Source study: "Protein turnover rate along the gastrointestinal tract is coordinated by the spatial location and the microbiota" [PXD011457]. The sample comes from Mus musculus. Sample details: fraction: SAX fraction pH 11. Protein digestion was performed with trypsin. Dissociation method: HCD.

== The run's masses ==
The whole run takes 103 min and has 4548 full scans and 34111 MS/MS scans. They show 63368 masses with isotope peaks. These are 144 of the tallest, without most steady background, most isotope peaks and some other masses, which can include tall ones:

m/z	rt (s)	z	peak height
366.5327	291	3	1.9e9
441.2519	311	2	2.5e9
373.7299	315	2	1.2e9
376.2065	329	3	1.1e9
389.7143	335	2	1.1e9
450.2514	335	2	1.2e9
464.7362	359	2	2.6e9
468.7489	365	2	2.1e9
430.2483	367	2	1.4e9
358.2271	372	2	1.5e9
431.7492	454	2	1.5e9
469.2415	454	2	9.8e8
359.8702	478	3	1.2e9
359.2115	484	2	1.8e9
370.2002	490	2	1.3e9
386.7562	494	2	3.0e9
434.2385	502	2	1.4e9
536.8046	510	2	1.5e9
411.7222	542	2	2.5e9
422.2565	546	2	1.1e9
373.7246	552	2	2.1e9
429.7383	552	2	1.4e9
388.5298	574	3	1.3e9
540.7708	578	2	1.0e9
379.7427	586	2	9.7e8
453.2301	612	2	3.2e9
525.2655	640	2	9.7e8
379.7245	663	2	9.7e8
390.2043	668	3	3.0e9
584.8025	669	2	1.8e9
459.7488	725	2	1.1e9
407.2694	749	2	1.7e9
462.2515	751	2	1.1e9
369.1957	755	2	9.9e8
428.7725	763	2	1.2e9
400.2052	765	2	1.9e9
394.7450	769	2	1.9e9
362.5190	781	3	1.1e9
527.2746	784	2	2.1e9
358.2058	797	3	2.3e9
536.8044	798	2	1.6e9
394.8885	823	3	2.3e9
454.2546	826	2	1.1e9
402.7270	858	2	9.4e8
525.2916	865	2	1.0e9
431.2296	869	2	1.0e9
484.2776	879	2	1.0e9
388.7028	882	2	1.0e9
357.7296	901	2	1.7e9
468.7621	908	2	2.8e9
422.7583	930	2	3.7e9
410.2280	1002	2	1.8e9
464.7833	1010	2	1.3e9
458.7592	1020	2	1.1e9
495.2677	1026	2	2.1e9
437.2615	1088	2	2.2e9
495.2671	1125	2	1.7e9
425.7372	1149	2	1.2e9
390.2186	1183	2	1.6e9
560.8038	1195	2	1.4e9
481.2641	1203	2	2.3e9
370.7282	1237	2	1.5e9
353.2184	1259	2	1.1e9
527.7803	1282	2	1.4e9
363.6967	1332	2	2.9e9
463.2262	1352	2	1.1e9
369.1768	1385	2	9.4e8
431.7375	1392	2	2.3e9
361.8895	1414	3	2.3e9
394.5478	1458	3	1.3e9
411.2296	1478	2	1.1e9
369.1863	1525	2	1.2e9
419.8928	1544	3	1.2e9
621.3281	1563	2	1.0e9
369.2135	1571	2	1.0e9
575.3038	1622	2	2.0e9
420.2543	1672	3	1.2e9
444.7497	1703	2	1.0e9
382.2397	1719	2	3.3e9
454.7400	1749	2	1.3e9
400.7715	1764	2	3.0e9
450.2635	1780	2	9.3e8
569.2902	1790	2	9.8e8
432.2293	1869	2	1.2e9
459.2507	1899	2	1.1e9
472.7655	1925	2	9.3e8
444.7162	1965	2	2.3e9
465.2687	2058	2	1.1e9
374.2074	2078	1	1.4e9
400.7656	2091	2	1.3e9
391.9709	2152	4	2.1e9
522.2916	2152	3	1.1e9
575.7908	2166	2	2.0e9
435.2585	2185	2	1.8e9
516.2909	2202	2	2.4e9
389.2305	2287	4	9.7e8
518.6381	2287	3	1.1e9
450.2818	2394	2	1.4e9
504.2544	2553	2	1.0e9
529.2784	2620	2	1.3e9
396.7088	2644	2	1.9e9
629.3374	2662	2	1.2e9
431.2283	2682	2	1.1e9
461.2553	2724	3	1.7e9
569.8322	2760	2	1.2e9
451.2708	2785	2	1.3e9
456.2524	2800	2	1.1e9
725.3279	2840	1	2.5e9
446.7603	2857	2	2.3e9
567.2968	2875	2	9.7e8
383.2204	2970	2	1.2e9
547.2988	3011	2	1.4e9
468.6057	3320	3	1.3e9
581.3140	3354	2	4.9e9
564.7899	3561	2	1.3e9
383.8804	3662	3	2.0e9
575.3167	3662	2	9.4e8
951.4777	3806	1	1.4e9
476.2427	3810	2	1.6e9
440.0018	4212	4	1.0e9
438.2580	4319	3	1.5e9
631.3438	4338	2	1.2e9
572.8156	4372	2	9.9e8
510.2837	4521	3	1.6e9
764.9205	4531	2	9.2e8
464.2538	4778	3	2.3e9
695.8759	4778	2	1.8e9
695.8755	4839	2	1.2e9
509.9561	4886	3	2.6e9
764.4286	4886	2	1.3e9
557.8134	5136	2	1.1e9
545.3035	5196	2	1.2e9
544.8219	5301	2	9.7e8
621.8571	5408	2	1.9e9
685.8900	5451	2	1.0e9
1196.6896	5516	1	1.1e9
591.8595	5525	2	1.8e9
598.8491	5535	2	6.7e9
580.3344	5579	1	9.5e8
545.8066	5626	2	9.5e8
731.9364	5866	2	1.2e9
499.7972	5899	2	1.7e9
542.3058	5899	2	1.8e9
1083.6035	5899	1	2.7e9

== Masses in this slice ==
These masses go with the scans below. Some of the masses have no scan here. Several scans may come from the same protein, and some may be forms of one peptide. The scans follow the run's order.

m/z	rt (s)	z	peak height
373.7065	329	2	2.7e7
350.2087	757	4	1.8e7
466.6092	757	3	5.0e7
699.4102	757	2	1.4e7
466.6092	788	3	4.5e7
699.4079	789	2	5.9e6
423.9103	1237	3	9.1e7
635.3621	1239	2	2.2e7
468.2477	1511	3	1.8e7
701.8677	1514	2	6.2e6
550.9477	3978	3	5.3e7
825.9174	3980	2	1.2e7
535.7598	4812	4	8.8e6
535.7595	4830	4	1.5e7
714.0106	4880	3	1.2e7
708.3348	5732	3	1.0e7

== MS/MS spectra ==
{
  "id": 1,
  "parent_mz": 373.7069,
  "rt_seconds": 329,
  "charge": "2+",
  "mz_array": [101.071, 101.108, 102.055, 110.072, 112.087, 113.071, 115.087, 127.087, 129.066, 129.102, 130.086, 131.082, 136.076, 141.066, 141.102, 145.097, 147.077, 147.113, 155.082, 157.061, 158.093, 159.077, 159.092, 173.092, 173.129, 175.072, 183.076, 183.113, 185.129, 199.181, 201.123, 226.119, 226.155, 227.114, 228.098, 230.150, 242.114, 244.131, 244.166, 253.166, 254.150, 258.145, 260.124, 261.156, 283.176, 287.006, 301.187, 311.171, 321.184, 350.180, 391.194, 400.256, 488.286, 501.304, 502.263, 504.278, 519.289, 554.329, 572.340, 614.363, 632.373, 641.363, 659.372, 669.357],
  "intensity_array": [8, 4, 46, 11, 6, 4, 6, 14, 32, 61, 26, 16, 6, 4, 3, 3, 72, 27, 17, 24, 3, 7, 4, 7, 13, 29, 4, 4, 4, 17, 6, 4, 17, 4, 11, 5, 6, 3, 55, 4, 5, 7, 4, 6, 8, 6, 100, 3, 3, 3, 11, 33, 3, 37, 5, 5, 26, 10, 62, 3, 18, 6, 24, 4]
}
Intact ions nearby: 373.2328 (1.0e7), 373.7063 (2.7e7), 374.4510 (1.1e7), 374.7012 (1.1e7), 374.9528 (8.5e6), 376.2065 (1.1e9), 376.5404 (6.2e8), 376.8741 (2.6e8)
Assignments:
- 147.113: y1
- 244.166: y2
- 301.187: y3
- 400.256: y4
- 501.304: y5
- 572.340: y6
- 659.372: y7
- 175.072: b2
- 129.102: y1-H2O
- 130.086: y1-NH3
- 226.155: y2-H2O
- 283.176: y3-H2O
- 554.329: y6-H2O
- 641.363: y7-H2O
- 321.184: y7-H2O(2+)
- 157.061: b2-H2O
- 228.098: b3-H2O
- 147.077: a2
- 127.087: internal GP-CO
- 131.082: internal SA-CO
- 141.066: internal SA-H2O
- 145.097: internal AT-CO
- 155.082: internal GP
- 159.077: internal SA
- 173.092: internal AT
- 173.129: internal TV-CO
- 183.113: internal TV-H2O
- 201.123: internal TV
- 242.114: internal SAT-H2O
- 254.150: internal VGP
- 258.145: internal TVG
- 260.124: internal SAT
- 101.108: K immonium
Hits:
- SSATVGPK: confident

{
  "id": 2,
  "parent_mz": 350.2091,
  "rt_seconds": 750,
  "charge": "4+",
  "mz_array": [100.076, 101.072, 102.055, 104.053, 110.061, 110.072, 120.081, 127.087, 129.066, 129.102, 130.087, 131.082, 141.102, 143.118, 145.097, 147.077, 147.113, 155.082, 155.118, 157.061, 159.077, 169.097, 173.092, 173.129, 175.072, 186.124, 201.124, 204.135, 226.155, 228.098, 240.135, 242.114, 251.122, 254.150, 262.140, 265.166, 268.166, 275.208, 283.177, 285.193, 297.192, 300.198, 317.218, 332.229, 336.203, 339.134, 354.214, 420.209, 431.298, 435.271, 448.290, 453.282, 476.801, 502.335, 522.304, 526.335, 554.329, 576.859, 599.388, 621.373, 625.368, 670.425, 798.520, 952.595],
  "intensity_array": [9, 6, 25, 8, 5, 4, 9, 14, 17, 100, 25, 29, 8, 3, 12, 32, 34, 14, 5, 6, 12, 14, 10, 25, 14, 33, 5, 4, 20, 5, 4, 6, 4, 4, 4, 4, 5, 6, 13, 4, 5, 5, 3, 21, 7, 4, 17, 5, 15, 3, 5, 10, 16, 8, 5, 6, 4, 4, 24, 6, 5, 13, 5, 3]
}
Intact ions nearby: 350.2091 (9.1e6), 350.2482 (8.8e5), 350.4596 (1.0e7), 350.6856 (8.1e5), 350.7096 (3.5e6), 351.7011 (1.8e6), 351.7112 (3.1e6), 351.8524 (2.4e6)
Relative to scan 1, the neutral mass is about 651.41 Da heavier. Recurring here: that scan's b2 and y1. Moved by the same mass: scan 1's y3 to 952.595 (y10 here).
Assignments:
- 147.113: y1
- 275.208: y2
- 332.229: y3
- 431.298: y4
- 502.335: y5
- 599.388: y6
- 300.198: y6(2+)
- 670.425: y7
- 798.520: y8
- 448.290: y9(2+)
- 952.595: y10
- 476.801: y10(2+)
- 526.335: y11(2+)
- 576.859: y12(2+)
- 175.072: b2
- 129.102: y1-H2O
- 130.087: y1-NH3
- 157.061: b2-H2O
- 228.098: b3-H2O
- 147.077: a2
- 240.135: internal APA
- 254.150: internal VGP
- 268.166: internal PAV
- 283.177: internal GPK
- 285.193: internal VGK
- 297.192: internal PKA
- 354.214: internal GPKA
- 453.282: internal PAVGK
Hits:
- SSATVGPKAPAVGKK: confident

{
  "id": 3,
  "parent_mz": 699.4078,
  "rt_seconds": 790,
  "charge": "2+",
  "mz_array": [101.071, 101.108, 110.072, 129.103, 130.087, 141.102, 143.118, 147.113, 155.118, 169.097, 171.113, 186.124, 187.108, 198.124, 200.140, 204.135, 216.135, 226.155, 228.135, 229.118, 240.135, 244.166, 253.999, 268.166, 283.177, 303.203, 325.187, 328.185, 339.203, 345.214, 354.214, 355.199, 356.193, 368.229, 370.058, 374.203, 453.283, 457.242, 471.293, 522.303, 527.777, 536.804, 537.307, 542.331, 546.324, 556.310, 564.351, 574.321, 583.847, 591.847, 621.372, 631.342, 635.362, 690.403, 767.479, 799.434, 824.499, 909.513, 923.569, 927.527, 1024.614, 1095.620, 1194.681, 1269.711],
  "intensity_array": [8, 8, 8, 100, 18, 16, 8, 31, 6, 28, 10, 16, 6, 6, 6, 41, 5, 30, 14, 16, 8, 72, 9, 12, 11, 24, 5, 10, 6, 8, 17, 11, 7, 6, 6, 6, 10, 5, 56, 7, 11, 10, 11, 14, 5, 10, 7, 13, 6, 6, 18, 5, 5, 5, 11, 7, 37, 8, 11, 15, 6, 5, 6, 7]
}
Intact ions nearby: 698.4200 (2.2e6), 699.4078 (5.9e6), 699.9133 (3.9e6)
Assignments:
- 147.113: y1
- 204.135: y2
- 303.203: y3
- 471.293: y5
- 542.331: y6
- 767.479: y8
- 824.499: y9
- 923.569: y10
- 1024.614: y11
- 591.847: y13(2+)
- 1269.711: y14
- 635.362: y14(2+)
- 216.135: b2
- 374.203: b4
- 574.321: b6
- 631.342: b7
- 927.527: b10
- 1095.620: b12
- 1194.681: b13
- 129.103: y1-H2O
- 130.087: y1-NH3
- 186.124: y2-H2O
- 187.108: y2-NH3
- 198.124: b2-H2O
- 356.193: b4-H2O
- 457.242: b5-H2O
- 556.310: b6-H2O
- 909.513: b10-H2O
- 101.108: a1
- 546.324: a6
- 690.403: p-H2O(2+)
- 141.102: internal AP-CO
- 143.118: internal AV-CO
- 169.097: internal AP
- 171.113: internal AV
- 200.140: internal KA
- 226.155: internal PK
- 228.135: internal AVG
- 240.135: internal APA
- 268.166: internal PAV
- 283.177: internal GPK
- 325.187: internal PAVG
- 339.203: internal APAV
- 354.214: internal GPKA
- 355.199: internal TVGP
- 368.229: internal KAPA
- 564.351: internal PKAPAV
Hits:
- KSSATVGPKAPAVGK: confident

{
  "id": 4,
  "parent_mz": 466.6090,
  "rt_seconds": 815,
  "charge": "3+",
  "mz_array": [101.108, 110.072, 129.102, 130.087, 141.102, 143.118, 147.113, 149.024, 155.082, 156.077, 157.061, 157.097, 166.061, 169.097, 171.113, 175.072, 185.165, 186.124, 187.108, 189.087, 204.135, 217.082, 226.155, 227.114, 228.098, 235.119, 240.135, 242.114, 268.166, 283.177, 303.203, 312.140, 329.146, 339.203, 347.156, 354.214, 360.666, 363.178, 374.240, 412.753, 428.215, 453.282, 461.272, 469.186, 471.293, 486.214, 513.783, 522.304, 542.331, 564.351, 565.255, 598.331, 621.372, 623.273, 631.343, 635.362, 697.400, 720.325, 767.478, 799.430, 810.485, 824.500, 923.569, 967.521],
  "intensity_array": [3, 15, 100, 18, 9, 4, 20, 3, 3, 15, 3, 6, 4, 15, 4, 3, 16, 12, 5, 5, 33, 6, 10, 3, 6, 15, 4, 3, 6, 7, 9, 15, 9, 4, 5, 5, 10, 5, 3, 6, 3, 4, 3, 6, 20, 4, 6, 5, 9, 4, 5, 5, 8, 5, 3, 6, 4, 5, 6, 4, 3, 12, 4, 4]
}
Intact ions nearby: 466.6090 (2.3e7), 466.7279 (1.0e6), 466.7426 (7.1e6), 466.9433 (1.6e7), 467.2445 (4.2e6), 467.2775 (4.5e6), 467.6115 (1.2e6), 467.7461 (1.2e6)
The same neutral mass as scan 3, at another charge and at about the same time. Recurring here: that scan's y2, y3, y5, y6, y8, y9, y10 and y14(2+).
Assignments:
- 147.113: y1
- 204.135: y2
- 303.203: y3
- 374.240: y4
- 471.293: y5
- 542.331: y6
- 767.478: y8
- 824.500: y9
- 412.753: y9(2+)
- 923.569: y10
- 635.362: y14(2+)
- 631.343: b7
- 129.102: y1-H2O
- 130.087: y1-NH3
- 186.124: y2-H2O
- 187.108: y2-NH3
- 101.108: a1
- 240.135: internal APA
- 268.166: internal PAV
- 283.177: internal GPK
- 339.203: internal APAV
- 347.156: internal SSAT
- 354.214: internal GPKA
- 564.351: internal PKAPAV
Hits:
- KSSATVGPKAPAVGK: confident

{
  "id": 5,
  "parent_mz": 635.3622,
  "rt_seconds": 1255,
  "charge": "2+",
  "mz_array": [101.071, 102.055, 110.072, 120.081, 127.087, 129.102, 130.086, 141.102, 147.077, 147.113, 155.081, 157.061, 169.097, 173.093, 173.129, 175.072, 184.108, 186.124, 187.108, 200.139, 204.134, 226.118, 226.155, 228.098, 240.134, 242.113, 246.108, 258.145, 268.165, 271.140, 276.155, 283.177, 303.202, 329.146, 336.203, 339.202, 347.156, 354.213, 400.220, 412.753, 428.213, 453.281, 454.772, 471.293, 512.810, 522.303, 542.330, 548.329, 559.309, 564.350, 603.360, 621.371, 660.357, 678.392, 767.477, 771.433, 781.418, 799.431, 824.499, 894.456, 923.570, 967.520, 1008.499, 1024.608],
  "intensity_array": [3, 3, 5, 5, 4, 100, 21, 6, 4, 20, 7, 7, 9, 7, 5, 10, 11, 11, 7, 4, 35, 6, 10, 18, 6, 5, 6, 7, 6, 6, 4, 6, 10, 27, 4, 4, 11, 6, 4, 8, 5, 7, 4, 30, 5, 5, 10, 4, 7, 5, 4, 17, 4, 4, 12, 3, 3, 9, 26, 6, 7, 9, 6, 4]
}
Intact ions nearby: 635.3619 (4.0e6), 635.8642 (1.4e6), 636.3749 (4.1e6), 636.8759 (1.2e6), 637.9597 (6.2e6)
Compared with scan 3, the neutral mass is about 128.09 Da lighter. Shared peaks include that scan's y2, y3, y5, y6, y8, y9, y10 and y11. Shifted by that mass: scan 3's b4 to 246.108 (b3 here), b10 to 799.431 (b9 here), b12 to 967.520 (b11 here).
Assignments:
- 147.113: y1
- 204.134: y2
- 303.202: y3
- 471.293: y5
- 542.330: y6
- 767.477: y8
- 824.499: y9
- 412.753: y9(2+)
- 923.570: y10
- 1024.608: y11
- 512.810: y11(2+)
- 548.329: y12(2+)
- 175.072: b2
- 246.108: b3
- 347.156: b4
- 799.431: b9
- 400.220: b9(2+)
- 967.520: b11
- 129.102: y1-H2O
- 130.086: y1-NH3
- 186.124: y2-H2O
- 187.108: y2-NH3
- 157.061: b2-H2O
- 228.098: b3-H2O
- 329.146: b4-H2O
- 428.213: b5-H2O
- 781.418: b9-H2O
- 147.077: a2
- 771.433: a9
- 127.087: internal GP-CO
- 141.102: internal AP-CO
- 155.081: internal GP
- 169.097: internal AP
- 173.093: internal AT
- 200.139: internal KA
- 226.155: internal PK
- 240.134: internal APA
- 258.145: internal TVG
- 268.165: internal PAV
- 283.177: internal GPK
- 339.202: internal APAV
- 354.213: internal GPKA
- 564.350: internal PKAPAV
Hits:
- SSATVGPKAPAVGK: confident

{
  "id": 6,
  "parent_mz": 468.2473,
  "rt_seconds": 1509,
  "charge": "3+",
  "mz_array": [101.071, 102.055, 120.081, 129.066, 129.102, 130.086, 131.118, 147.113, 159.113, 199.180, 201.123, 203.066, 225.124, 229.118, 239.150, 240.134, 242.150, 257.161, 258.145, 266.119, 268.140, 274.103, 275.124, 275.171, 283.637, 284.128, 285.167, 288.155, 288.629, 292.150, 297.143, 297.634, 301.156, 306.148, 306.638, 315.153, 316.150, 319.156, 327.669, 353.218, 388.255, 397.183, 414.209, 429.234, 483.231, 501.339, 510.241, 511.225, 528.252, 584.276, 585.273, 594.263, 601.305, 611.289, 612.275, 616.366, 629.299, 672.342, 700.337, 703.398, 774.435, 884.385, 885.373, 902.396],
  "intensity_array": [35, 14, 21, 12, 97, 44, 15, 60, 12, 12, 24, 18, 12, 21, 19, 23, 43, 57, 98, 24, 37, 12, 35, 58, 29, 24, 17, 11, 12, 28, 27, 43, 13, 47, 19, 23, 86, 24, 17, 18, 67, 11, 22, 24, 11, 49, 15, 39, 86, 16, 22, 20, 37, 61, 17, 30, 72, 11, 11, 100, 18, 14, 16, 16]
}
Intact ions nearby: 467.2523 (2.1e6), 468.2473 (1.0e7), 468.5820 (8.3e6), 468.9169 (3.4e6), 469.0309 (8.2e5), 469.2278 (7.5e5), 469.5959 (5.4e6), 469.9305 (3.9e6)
Assignments:
- 147.113: y1
- 275.171: y2
- 388.255: y3
- 501.339: y4
- 616.366: y5
- 703.398: y6
- 774.435: y7
- 285.167: b2
- 414.209: b3
- 528.252: b4
- 629.299: b5
- 315.153: b5(2+)
- 700.337: b6
- 902.396: b8
- 129.102: y1-H2O
- 130.086: y1-NH3
- 257.161: y2-H2O
- 258.145: y2-NH3
- 268.140: b2-NH3
- 397.183: b3-NH3
- 510.241: b4-H2O
- 511.225: b4-NH3
- 611.289: b5-H2O
- 612.275: b5-NH3
- 306.148: b5-H2O(2+)
- 306.638: b5-NH3(2+)
- 884.385: b8-H2O
- 885.373: b8-NH3
- 101.071: a1
- 601.305: a5
- 672.342: a6
- 201.123: internal DI-CO
- 203.066: internal SD
- 229.118: internal DI
- 242.150: internal LQ
- 274.103: internal ASD
- 316.150: internal SDI
- 429.234: internal SDIL
- 102.055: E immonium
Hits:
- QRENTASDILQK: confident

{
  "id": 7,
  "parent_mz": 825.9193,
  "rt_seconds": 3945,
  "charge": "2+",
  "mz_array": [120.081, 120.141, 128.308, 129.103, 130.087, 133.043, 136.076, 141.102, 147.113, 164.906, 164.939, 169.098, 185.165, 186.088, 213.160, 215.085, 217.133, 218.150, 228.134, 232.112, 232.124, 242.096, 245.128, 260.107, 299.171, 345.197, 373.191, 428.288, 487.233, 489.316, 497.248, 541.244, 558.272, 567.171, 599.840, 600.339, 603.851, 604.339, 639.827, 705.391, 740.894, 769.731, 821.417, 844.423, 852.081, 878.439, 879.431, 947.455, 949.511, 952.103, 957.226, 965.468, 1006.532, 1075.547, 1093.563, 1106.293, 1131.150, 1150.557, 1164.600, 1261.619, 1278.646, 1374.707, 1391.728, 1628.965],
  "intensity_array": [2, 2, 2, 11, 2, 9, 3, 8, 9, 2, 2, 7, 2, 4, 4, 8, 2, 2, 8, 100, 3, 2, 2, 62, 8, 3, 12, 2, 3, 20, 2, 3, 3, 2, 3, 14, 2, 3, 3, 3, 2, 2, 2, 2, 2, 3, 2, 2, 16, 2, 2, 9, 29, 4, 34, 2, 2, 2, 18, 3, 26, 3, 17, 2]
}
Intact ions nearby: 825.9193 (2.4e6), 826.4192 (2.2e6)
Assignments:
- 147.113: y1
- 489.316: y4
- 604.339: y5
- 705.391: y6
- 949.511: y8
- 1006.532: y9
- 1093.563: y10
- 1164.600: y11
- 1278.646: y12
- 639.827: y12(2+)
- 1391.728: y13
- 260.107: b2
- 373.191: b3
- 487.233: b4
- 558.272: b5
- 129.103: y1-H2O
- 130.087: y1-NH3
- 1075.547: y10-H2O
- 1261.619: y12-NH3
- 1374.707: y13-NH3
- 242.096: b2-H2O
- 541.244: b5-NH3
- 133.043: a1
- 232.112: a2
- 345.197: a3
- 185.165: internal VI-CO
- 186.088: internal NA
- 213.160: internal VI
- 217.133: internal PF-CO
- 228.134: internal IN
- 245.128: internal PF
- 299.171: internal INA
- 120.081: F immonium
Hits:
- C[+57.0215]VINASGPFTDSVRK: confident

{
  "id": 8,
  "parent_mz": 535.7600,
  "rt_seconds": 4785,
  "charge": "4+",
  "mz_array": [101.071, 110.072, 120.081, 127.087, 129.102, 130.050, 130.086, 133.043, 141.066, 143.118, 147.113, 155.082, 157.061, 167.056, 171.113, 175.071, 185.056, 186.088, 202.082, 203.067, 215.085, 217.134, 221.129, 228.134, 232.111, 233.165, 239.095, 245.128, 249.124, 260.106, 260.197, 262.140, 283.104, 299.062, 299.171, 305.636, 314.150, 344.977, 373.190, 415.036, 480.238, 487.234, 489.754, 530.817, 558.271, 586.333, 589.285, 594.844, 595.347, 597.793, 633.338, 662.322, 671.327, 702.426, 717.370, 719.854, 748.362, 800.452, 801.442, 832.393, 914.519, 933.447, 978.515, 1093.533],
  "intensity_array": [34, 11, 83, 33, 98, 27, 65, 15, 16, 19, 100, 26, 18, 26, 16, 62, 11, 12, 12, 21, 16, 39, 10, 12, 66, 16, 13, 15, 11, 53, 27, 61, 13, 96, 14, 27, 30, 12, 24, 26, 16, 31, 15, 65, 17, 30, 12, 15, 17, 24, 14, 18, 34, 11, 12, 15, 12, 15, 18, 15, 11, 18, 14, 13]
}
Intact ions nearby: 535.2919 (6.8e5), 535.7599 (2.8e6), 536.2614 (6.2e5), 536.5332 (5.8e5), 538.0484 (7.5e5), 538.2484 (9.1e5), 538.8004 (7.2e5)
Against scan 7, the neutral mass is about 489.19 Da heavier. The peaks in common include scan 7's b2, b3, b4, b5 and y1. Moved by the same mass: scan 7's y5 to 1093.533 (y9 here).
Assignments:
- 147.113: y1
- 262.140: y2
- 489.754: y8(2+)
- 1093.533: y9
- 597.793: y10(2+)
- 671.327: y11(2+)
- 719.854: y12(2+)
- 480.238: y12(3+)
- 748.362: y13(2+)
- 260.106: b2
- 373.190: b3
- 487.234: b4
- 558.271: b5
- 129.102: y1-H2O
- 130.086: y1-NH3
- 589.285: y10-NH3(2+)
- 662.322: y11-H2O(2+)
- 133.043: a1
- 232.111: a2
- 299.171: internal INA
- 120.081: F immonium
Hits:
- C[+57.0215]VINASGPFTDSVRKMDDK: confident

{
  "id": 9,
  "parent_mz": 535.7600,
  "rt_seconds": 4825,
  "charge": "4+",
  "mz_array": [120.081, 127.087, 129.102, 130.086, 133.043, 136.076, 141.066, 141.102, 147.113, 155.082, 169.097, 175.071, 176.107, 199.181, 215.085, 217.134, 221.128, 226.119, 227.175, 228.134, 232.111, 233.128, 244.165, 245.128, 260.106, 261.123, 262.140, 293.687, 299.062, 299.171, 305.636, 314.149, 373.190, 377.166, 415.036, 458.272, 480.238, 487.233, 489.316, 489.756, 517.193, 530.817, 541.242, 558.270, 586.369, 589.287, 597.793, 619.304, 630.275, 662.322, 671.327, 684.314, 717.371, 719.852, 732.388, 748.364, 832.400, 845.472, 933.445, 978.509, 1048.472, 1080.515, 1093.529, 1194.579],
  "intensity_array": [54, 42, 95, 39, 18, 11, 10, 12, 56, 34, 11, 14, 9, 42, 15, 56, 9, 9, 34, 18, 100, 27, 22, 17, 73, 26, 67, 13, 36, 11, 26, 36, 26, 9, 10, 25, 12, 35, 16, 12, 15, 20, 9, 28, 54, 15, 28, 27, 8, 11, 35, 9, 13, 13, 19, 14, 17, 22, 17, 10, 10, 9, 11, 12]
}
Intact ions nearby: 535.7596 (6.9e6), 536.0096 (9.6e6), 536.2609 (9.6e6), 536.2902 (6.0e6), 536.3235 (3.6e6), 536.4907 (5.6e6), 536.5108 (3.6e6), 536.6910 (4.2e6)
Same precursor as scan 8. The peaks in common include scan 8's y2, y8(2+), y9, y10(2+), y11(2+), y12(2+), y12(3+) and y13(2+).
Assignments:
- 147.113: y1
- 262.140: y2
- 377.166: y3
- 978.509: y8
- 489.756: y8(2+)
- 1093.529: y9
- 1194.579: y10
- 597.793: y10(2+)
- 671.327: y11(2+)
- 719.852: y12(2+)
- 480.238: y12(3+)
- 748.364: y13(2+)
- 260.106: b2
- 373.190: b3
- 487.233: b4
- 558.270: b5
- 129.102: y1-H2O
- 130.086: y1-NH3
- 662.322: y11-H2O(2+)
- 541.242: b5-NH3
- 684.314: b7-H2O
- 133.043: a1
- 232.111: a2
- 127.087: internal GP-CO
- 155.082: internal GP
- 217.134: internal PF-CO
- 228.134: internal IN
- 245.128: internal PF
- 299.171: internal INA
- 120.081: F immonium
Hits:
- C[+57.0215]VINASGPFTDSVRKMDDK: confident

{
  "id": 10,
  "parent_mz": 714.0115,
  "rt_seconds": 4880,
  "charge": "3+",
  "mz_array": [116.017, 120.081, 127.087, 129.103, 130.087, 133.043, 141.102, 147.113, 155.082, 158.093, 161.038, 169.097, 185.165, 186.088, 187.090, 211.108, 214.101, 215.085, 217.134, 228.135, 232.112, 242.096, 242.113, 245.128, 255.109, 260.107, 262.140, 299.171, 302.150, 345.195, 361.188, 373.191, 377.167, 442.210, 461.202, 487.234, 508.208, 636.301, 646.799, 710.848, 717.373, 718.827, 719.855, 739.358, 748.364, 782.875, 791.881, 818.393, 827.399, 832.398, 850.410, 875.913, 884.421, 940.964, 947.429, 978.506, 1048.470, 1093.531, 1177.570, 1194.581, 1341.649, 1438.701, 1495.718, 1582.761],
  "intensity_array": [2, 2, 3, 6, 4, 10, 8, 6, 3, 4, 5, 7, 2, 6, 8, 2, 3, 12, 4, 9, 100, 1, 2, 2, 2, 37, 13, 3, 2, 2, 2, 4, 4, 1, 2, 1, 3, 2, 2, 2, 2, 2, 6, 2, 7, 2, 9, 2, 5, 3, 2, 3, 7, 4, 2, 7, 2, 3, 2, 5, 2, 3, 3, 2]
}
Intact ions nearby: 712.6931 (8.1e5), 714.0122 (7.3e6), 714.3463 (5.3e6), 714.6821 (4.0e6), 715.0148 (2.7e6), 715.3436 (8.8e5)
Same neutral mass as scan 8, in a different charge state, but 2 min later. Shared peaks include scan 8's b2, b3, b4, y1, y2, y9, y12(2+) and y13(2+).
Assignments:
- 147.113: y1
- 262.140: y2
- 377.167: y3
- 508.208: y4
- 636.301: y5
- 978.506: y8
- 1093.531: y9
- 1194.581: y10
- 1341.649: y11
- 1438.701: y12
- 719.855: y12(2+)
- 1495.718: y13
- 748.364: y13(2+)
- 1582.761: y14
- 791.881: y14(2+)
- 827.399: y15(2+)
- 884.421: y16(2+)
- 940.964: y17(2+)
- 260.107: b2
- 373.191: b3
- 487.234: b4
- 129.103: y1-H2O
- 130.087: y1-NH3
- 710.848: y12-H2O(2+)
- 739.358: y13-H2O(2+)
- 782.875: y14-H2O(2+)
- 818.393: y15-H2O(2+)
- 875.913: y16-NH3(2+)
- 242.096: b2-H2O
- 133.043: a1
- 232.112: a2
- 345.195: a3
- 127.087: internal GP-CO
- 155.082: internal GP
- 158.093: internal NA-CO
- 186.088: internal NA
- 217.134: internal PF-CO
- 228.135: internal IN
- 242.113: internal SGP
- 245.128: internal PF
- 299.171: internal INA
- 302.150: internal GPF
- 461.202: internal PFTD
- 120.081: F immonium
Hits:
- C[+57.0215]VINASGPFTDSVRKMDDK: confident

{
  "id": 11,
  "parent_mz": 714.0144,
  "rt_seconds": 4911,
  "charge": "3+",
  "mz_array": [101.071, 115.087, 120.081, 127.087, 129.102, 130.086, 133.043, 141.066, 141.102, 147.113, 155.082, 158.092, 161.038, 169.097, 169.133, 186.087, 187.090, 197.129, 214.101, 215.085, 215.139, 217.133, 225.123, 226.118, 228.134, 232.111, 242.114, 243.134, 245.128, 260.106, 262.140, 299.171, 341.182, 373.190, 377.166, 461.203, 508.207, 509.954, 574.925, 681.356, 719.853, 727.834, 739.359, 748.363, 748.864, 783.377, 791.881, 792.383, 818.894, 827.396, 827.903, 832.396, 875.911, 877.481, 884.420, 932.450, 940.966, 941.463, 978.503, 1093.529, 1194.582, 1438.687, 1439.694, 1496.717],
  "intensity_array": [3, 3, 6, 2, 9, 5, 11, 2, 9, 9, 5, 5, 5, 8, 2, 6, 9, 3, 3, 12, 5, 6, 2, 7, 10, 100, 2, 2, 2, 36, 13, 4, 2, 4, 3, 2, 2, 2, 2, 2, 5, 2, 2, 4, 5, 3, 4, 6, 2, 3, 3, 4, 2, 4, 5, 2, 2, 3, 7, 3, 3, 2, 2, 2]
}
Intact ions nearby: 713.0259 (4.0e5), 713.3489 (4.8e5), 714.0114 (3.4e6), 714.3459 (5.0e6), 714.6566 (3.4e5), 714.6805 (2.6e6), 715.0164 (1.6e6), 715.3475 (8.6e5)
The same precursor as scan 10. Shared peaks include scan 10's y10, y12, y12(2+), y13(2+), y14(2+), y15(2+), y16(2+) and y17(2+).
Assignments:
- 147.113: y1
- 262.140: y2
- 377.166: y3
- 508.207: y4
- 978.503: y8
- 1093.529: y9
- 1194.582: y10
- 1438.687: y12
- 719.853: y12(2+)
- 748.363: y13(2+)
- 791.881: y14(2+)
- 827.396: y15(2+)
- 884.420: y16(2+)
- 940.966: y17(2+)
- 260.106: b2
- 373.190: b3
- 129.102: y1-H2O
- 130.086: y1-NH3
- 739.359: y13-H2O(2+)
- 875.911: y16-NH3(2+)
- 932.450: y17-NH3(2+)
- 133.043: a1
- 232.111: a2
- 127.087: internal GP-CO
- 155.082: internal GP
- 158.092: internal NA-CO
- 186.087: internal NA
- 217.133: internal PF-CO
- 228.134: internal IN
- 242.114: internal SGP
- 245.128: internal PF
- 299.171: internal INA
- 461.203: internal PFTD
- 120.081: F immonium
- 748.864: y13(2+) 13C
- 792.383: y14(2+) 13C
- 827.903: y15(2+) 13C
- 941.463: y17(2+) 13C
- 1439.694: y12 13C
Hits:
- C[+57.0215]VINASGPFTDSVRKMDDK: probable

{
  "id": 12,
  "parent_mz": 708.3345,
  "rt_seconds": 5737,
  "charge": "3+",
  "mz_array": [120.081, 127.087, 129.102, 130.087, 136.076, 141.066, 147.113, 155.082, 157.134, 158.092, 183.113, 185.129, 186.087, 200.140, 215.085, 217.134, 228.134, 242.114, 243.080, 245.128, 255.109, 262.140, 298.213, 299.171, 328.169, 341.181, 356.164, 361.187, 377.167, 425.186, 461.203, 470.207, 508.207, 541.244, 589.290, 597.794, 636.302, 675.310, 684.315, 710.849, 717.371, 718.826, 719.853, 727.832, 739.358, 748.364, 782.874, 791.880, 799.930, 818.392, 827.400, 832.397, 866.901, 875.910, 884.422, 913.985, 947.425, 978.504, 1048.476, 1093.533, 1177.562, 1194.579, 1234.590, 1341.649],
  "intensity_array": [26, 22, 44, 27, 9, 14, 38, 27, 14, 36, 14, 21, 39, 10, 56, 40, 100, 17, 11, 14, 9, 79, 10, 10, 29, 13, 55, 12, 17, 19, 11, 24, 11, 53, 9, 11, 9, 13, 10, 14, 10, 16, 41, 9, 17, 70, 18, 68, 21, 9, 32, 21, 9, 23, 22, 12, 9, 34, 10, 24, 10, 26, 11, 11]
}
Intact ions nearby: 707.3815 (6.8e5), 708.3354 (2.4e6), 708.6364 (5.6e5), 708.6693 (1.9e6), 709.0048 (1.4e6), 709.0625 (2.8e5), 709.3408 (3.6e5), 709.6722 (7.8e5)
Compared with scan 8, this peptide measures about 17.03 Da lighter. Shared peaks include that scan's y1, y2, y9, y10(2+), y12(2+) and y13(2+). Shifted by that mass: that scan's b2 to 243.080, b3 to 356.164, b4 to 470.207, b5 to 541.244.
Assignments:
- 147.113: y1
- 262.140: y2
- 377.167: y3
- 508.207: y4
- 636.302: y5
- 978.504: y8
- 1093.533: y9
- 1194.579: y10
- 597.794: y10(2+)
- 1341.649: y11
- 719.853: y12(2+)
- 748.364: y13(2+)
- 791.880: y14(2+)
- 827.400: y15(2+)
- 884.422: y16(2+)
- 243.080: b2
- 356.164: b3
- 470.207: b4
- 541.244: b5
- 129.102: y1-H2O
- 130.087: y1-NH3
- 1177.562: y10-NH3
- 710.849: y12-H2O(2+)
- 739.358: y13-H2O(2+)
- 782.874: y14-H2O(2+)
- 818.392: y15-H2O(2+)
- 875.910: y16-NH3(2+)
- 215.085: a2
- 328.169: a3
- 127.087: internal GP-CO
- 155.082: internal GP
- 158.092: internal NA-CO
- 186.087: internal NA
- 200.140: internal IN-CO
- 217.134: internal PF-CO
- 228.134: internal IN
- 242.114: internal SGP
- 245.128: internal PF
- 299.171: internal INA
- 461.203: internal PFTD
- 120.081: F immonium
Hits:
- C[+39.9949]VINASGPFTDSVRKMDDK: likely

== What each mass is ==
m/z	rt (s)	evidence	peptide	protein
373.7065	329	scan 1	SSATVGPK	H2ax
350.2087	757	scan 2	SSATVGPKAPAVGKK	H2ax
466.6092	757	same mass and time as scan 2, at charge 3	SSATVGPKAPAVGKK	H2ax
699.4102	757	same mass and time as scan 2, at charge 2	SSATVGPKAPAVGKK	H2ax
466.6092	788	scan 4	KSSATVGPKAPAVGK	H2ax
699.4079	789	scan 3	KSSATVGPKAPAVGK	H2ax
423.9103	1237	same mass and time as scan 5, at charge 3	SSATVGPKAPAVGK	H2ax
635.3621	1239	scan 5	SSATVGPKAPAVGK	H2ax
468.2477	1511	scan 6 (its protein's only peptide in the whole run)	QRENTASDILQK	Dnajc11 (rests on one peptide)
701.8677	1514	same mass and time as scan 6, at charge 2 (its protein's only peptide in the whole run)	QRENTASDILQK	Dnajc11 (rests on one peptide)
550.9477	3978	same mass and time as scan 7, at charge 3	C[+57.0215]VINASGPFTDSVRK	Gpd2
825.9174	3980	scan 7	C[+57.0215]VINASGPFTDSVRK	Gpd2
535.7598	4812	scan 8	C[+57.0215]VINASGPFTDSVRKMDDK	Gpd2
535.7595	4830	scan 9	C[+57.0215]VINASGPFTDSVRKMDDK	Gpd2
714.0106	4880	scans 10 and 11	C[+57.0215]VINASGPFTDSVRKMDDK	Gpd2
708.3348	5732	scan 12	C[+39.9949]VINASGPFTDSVRKMDDK (uncertain)	Gpd2, if the peptide is right

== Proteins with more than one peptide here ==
- Scans 1, 2, 3, 4 and 5: 4 peptides of Histone H2AX (H2ax, P27661). These scans cover residues 120-135 of its 143 residues.
- Scans 7, 8, 9, 10 and 11: 2 peptides of Glycerol-3-phosphate dehydrogenase, mitochondrial (Gpd2, Q64521). These scans cover residues 285-303 of its 727 residues. Scan 12 may belong here too.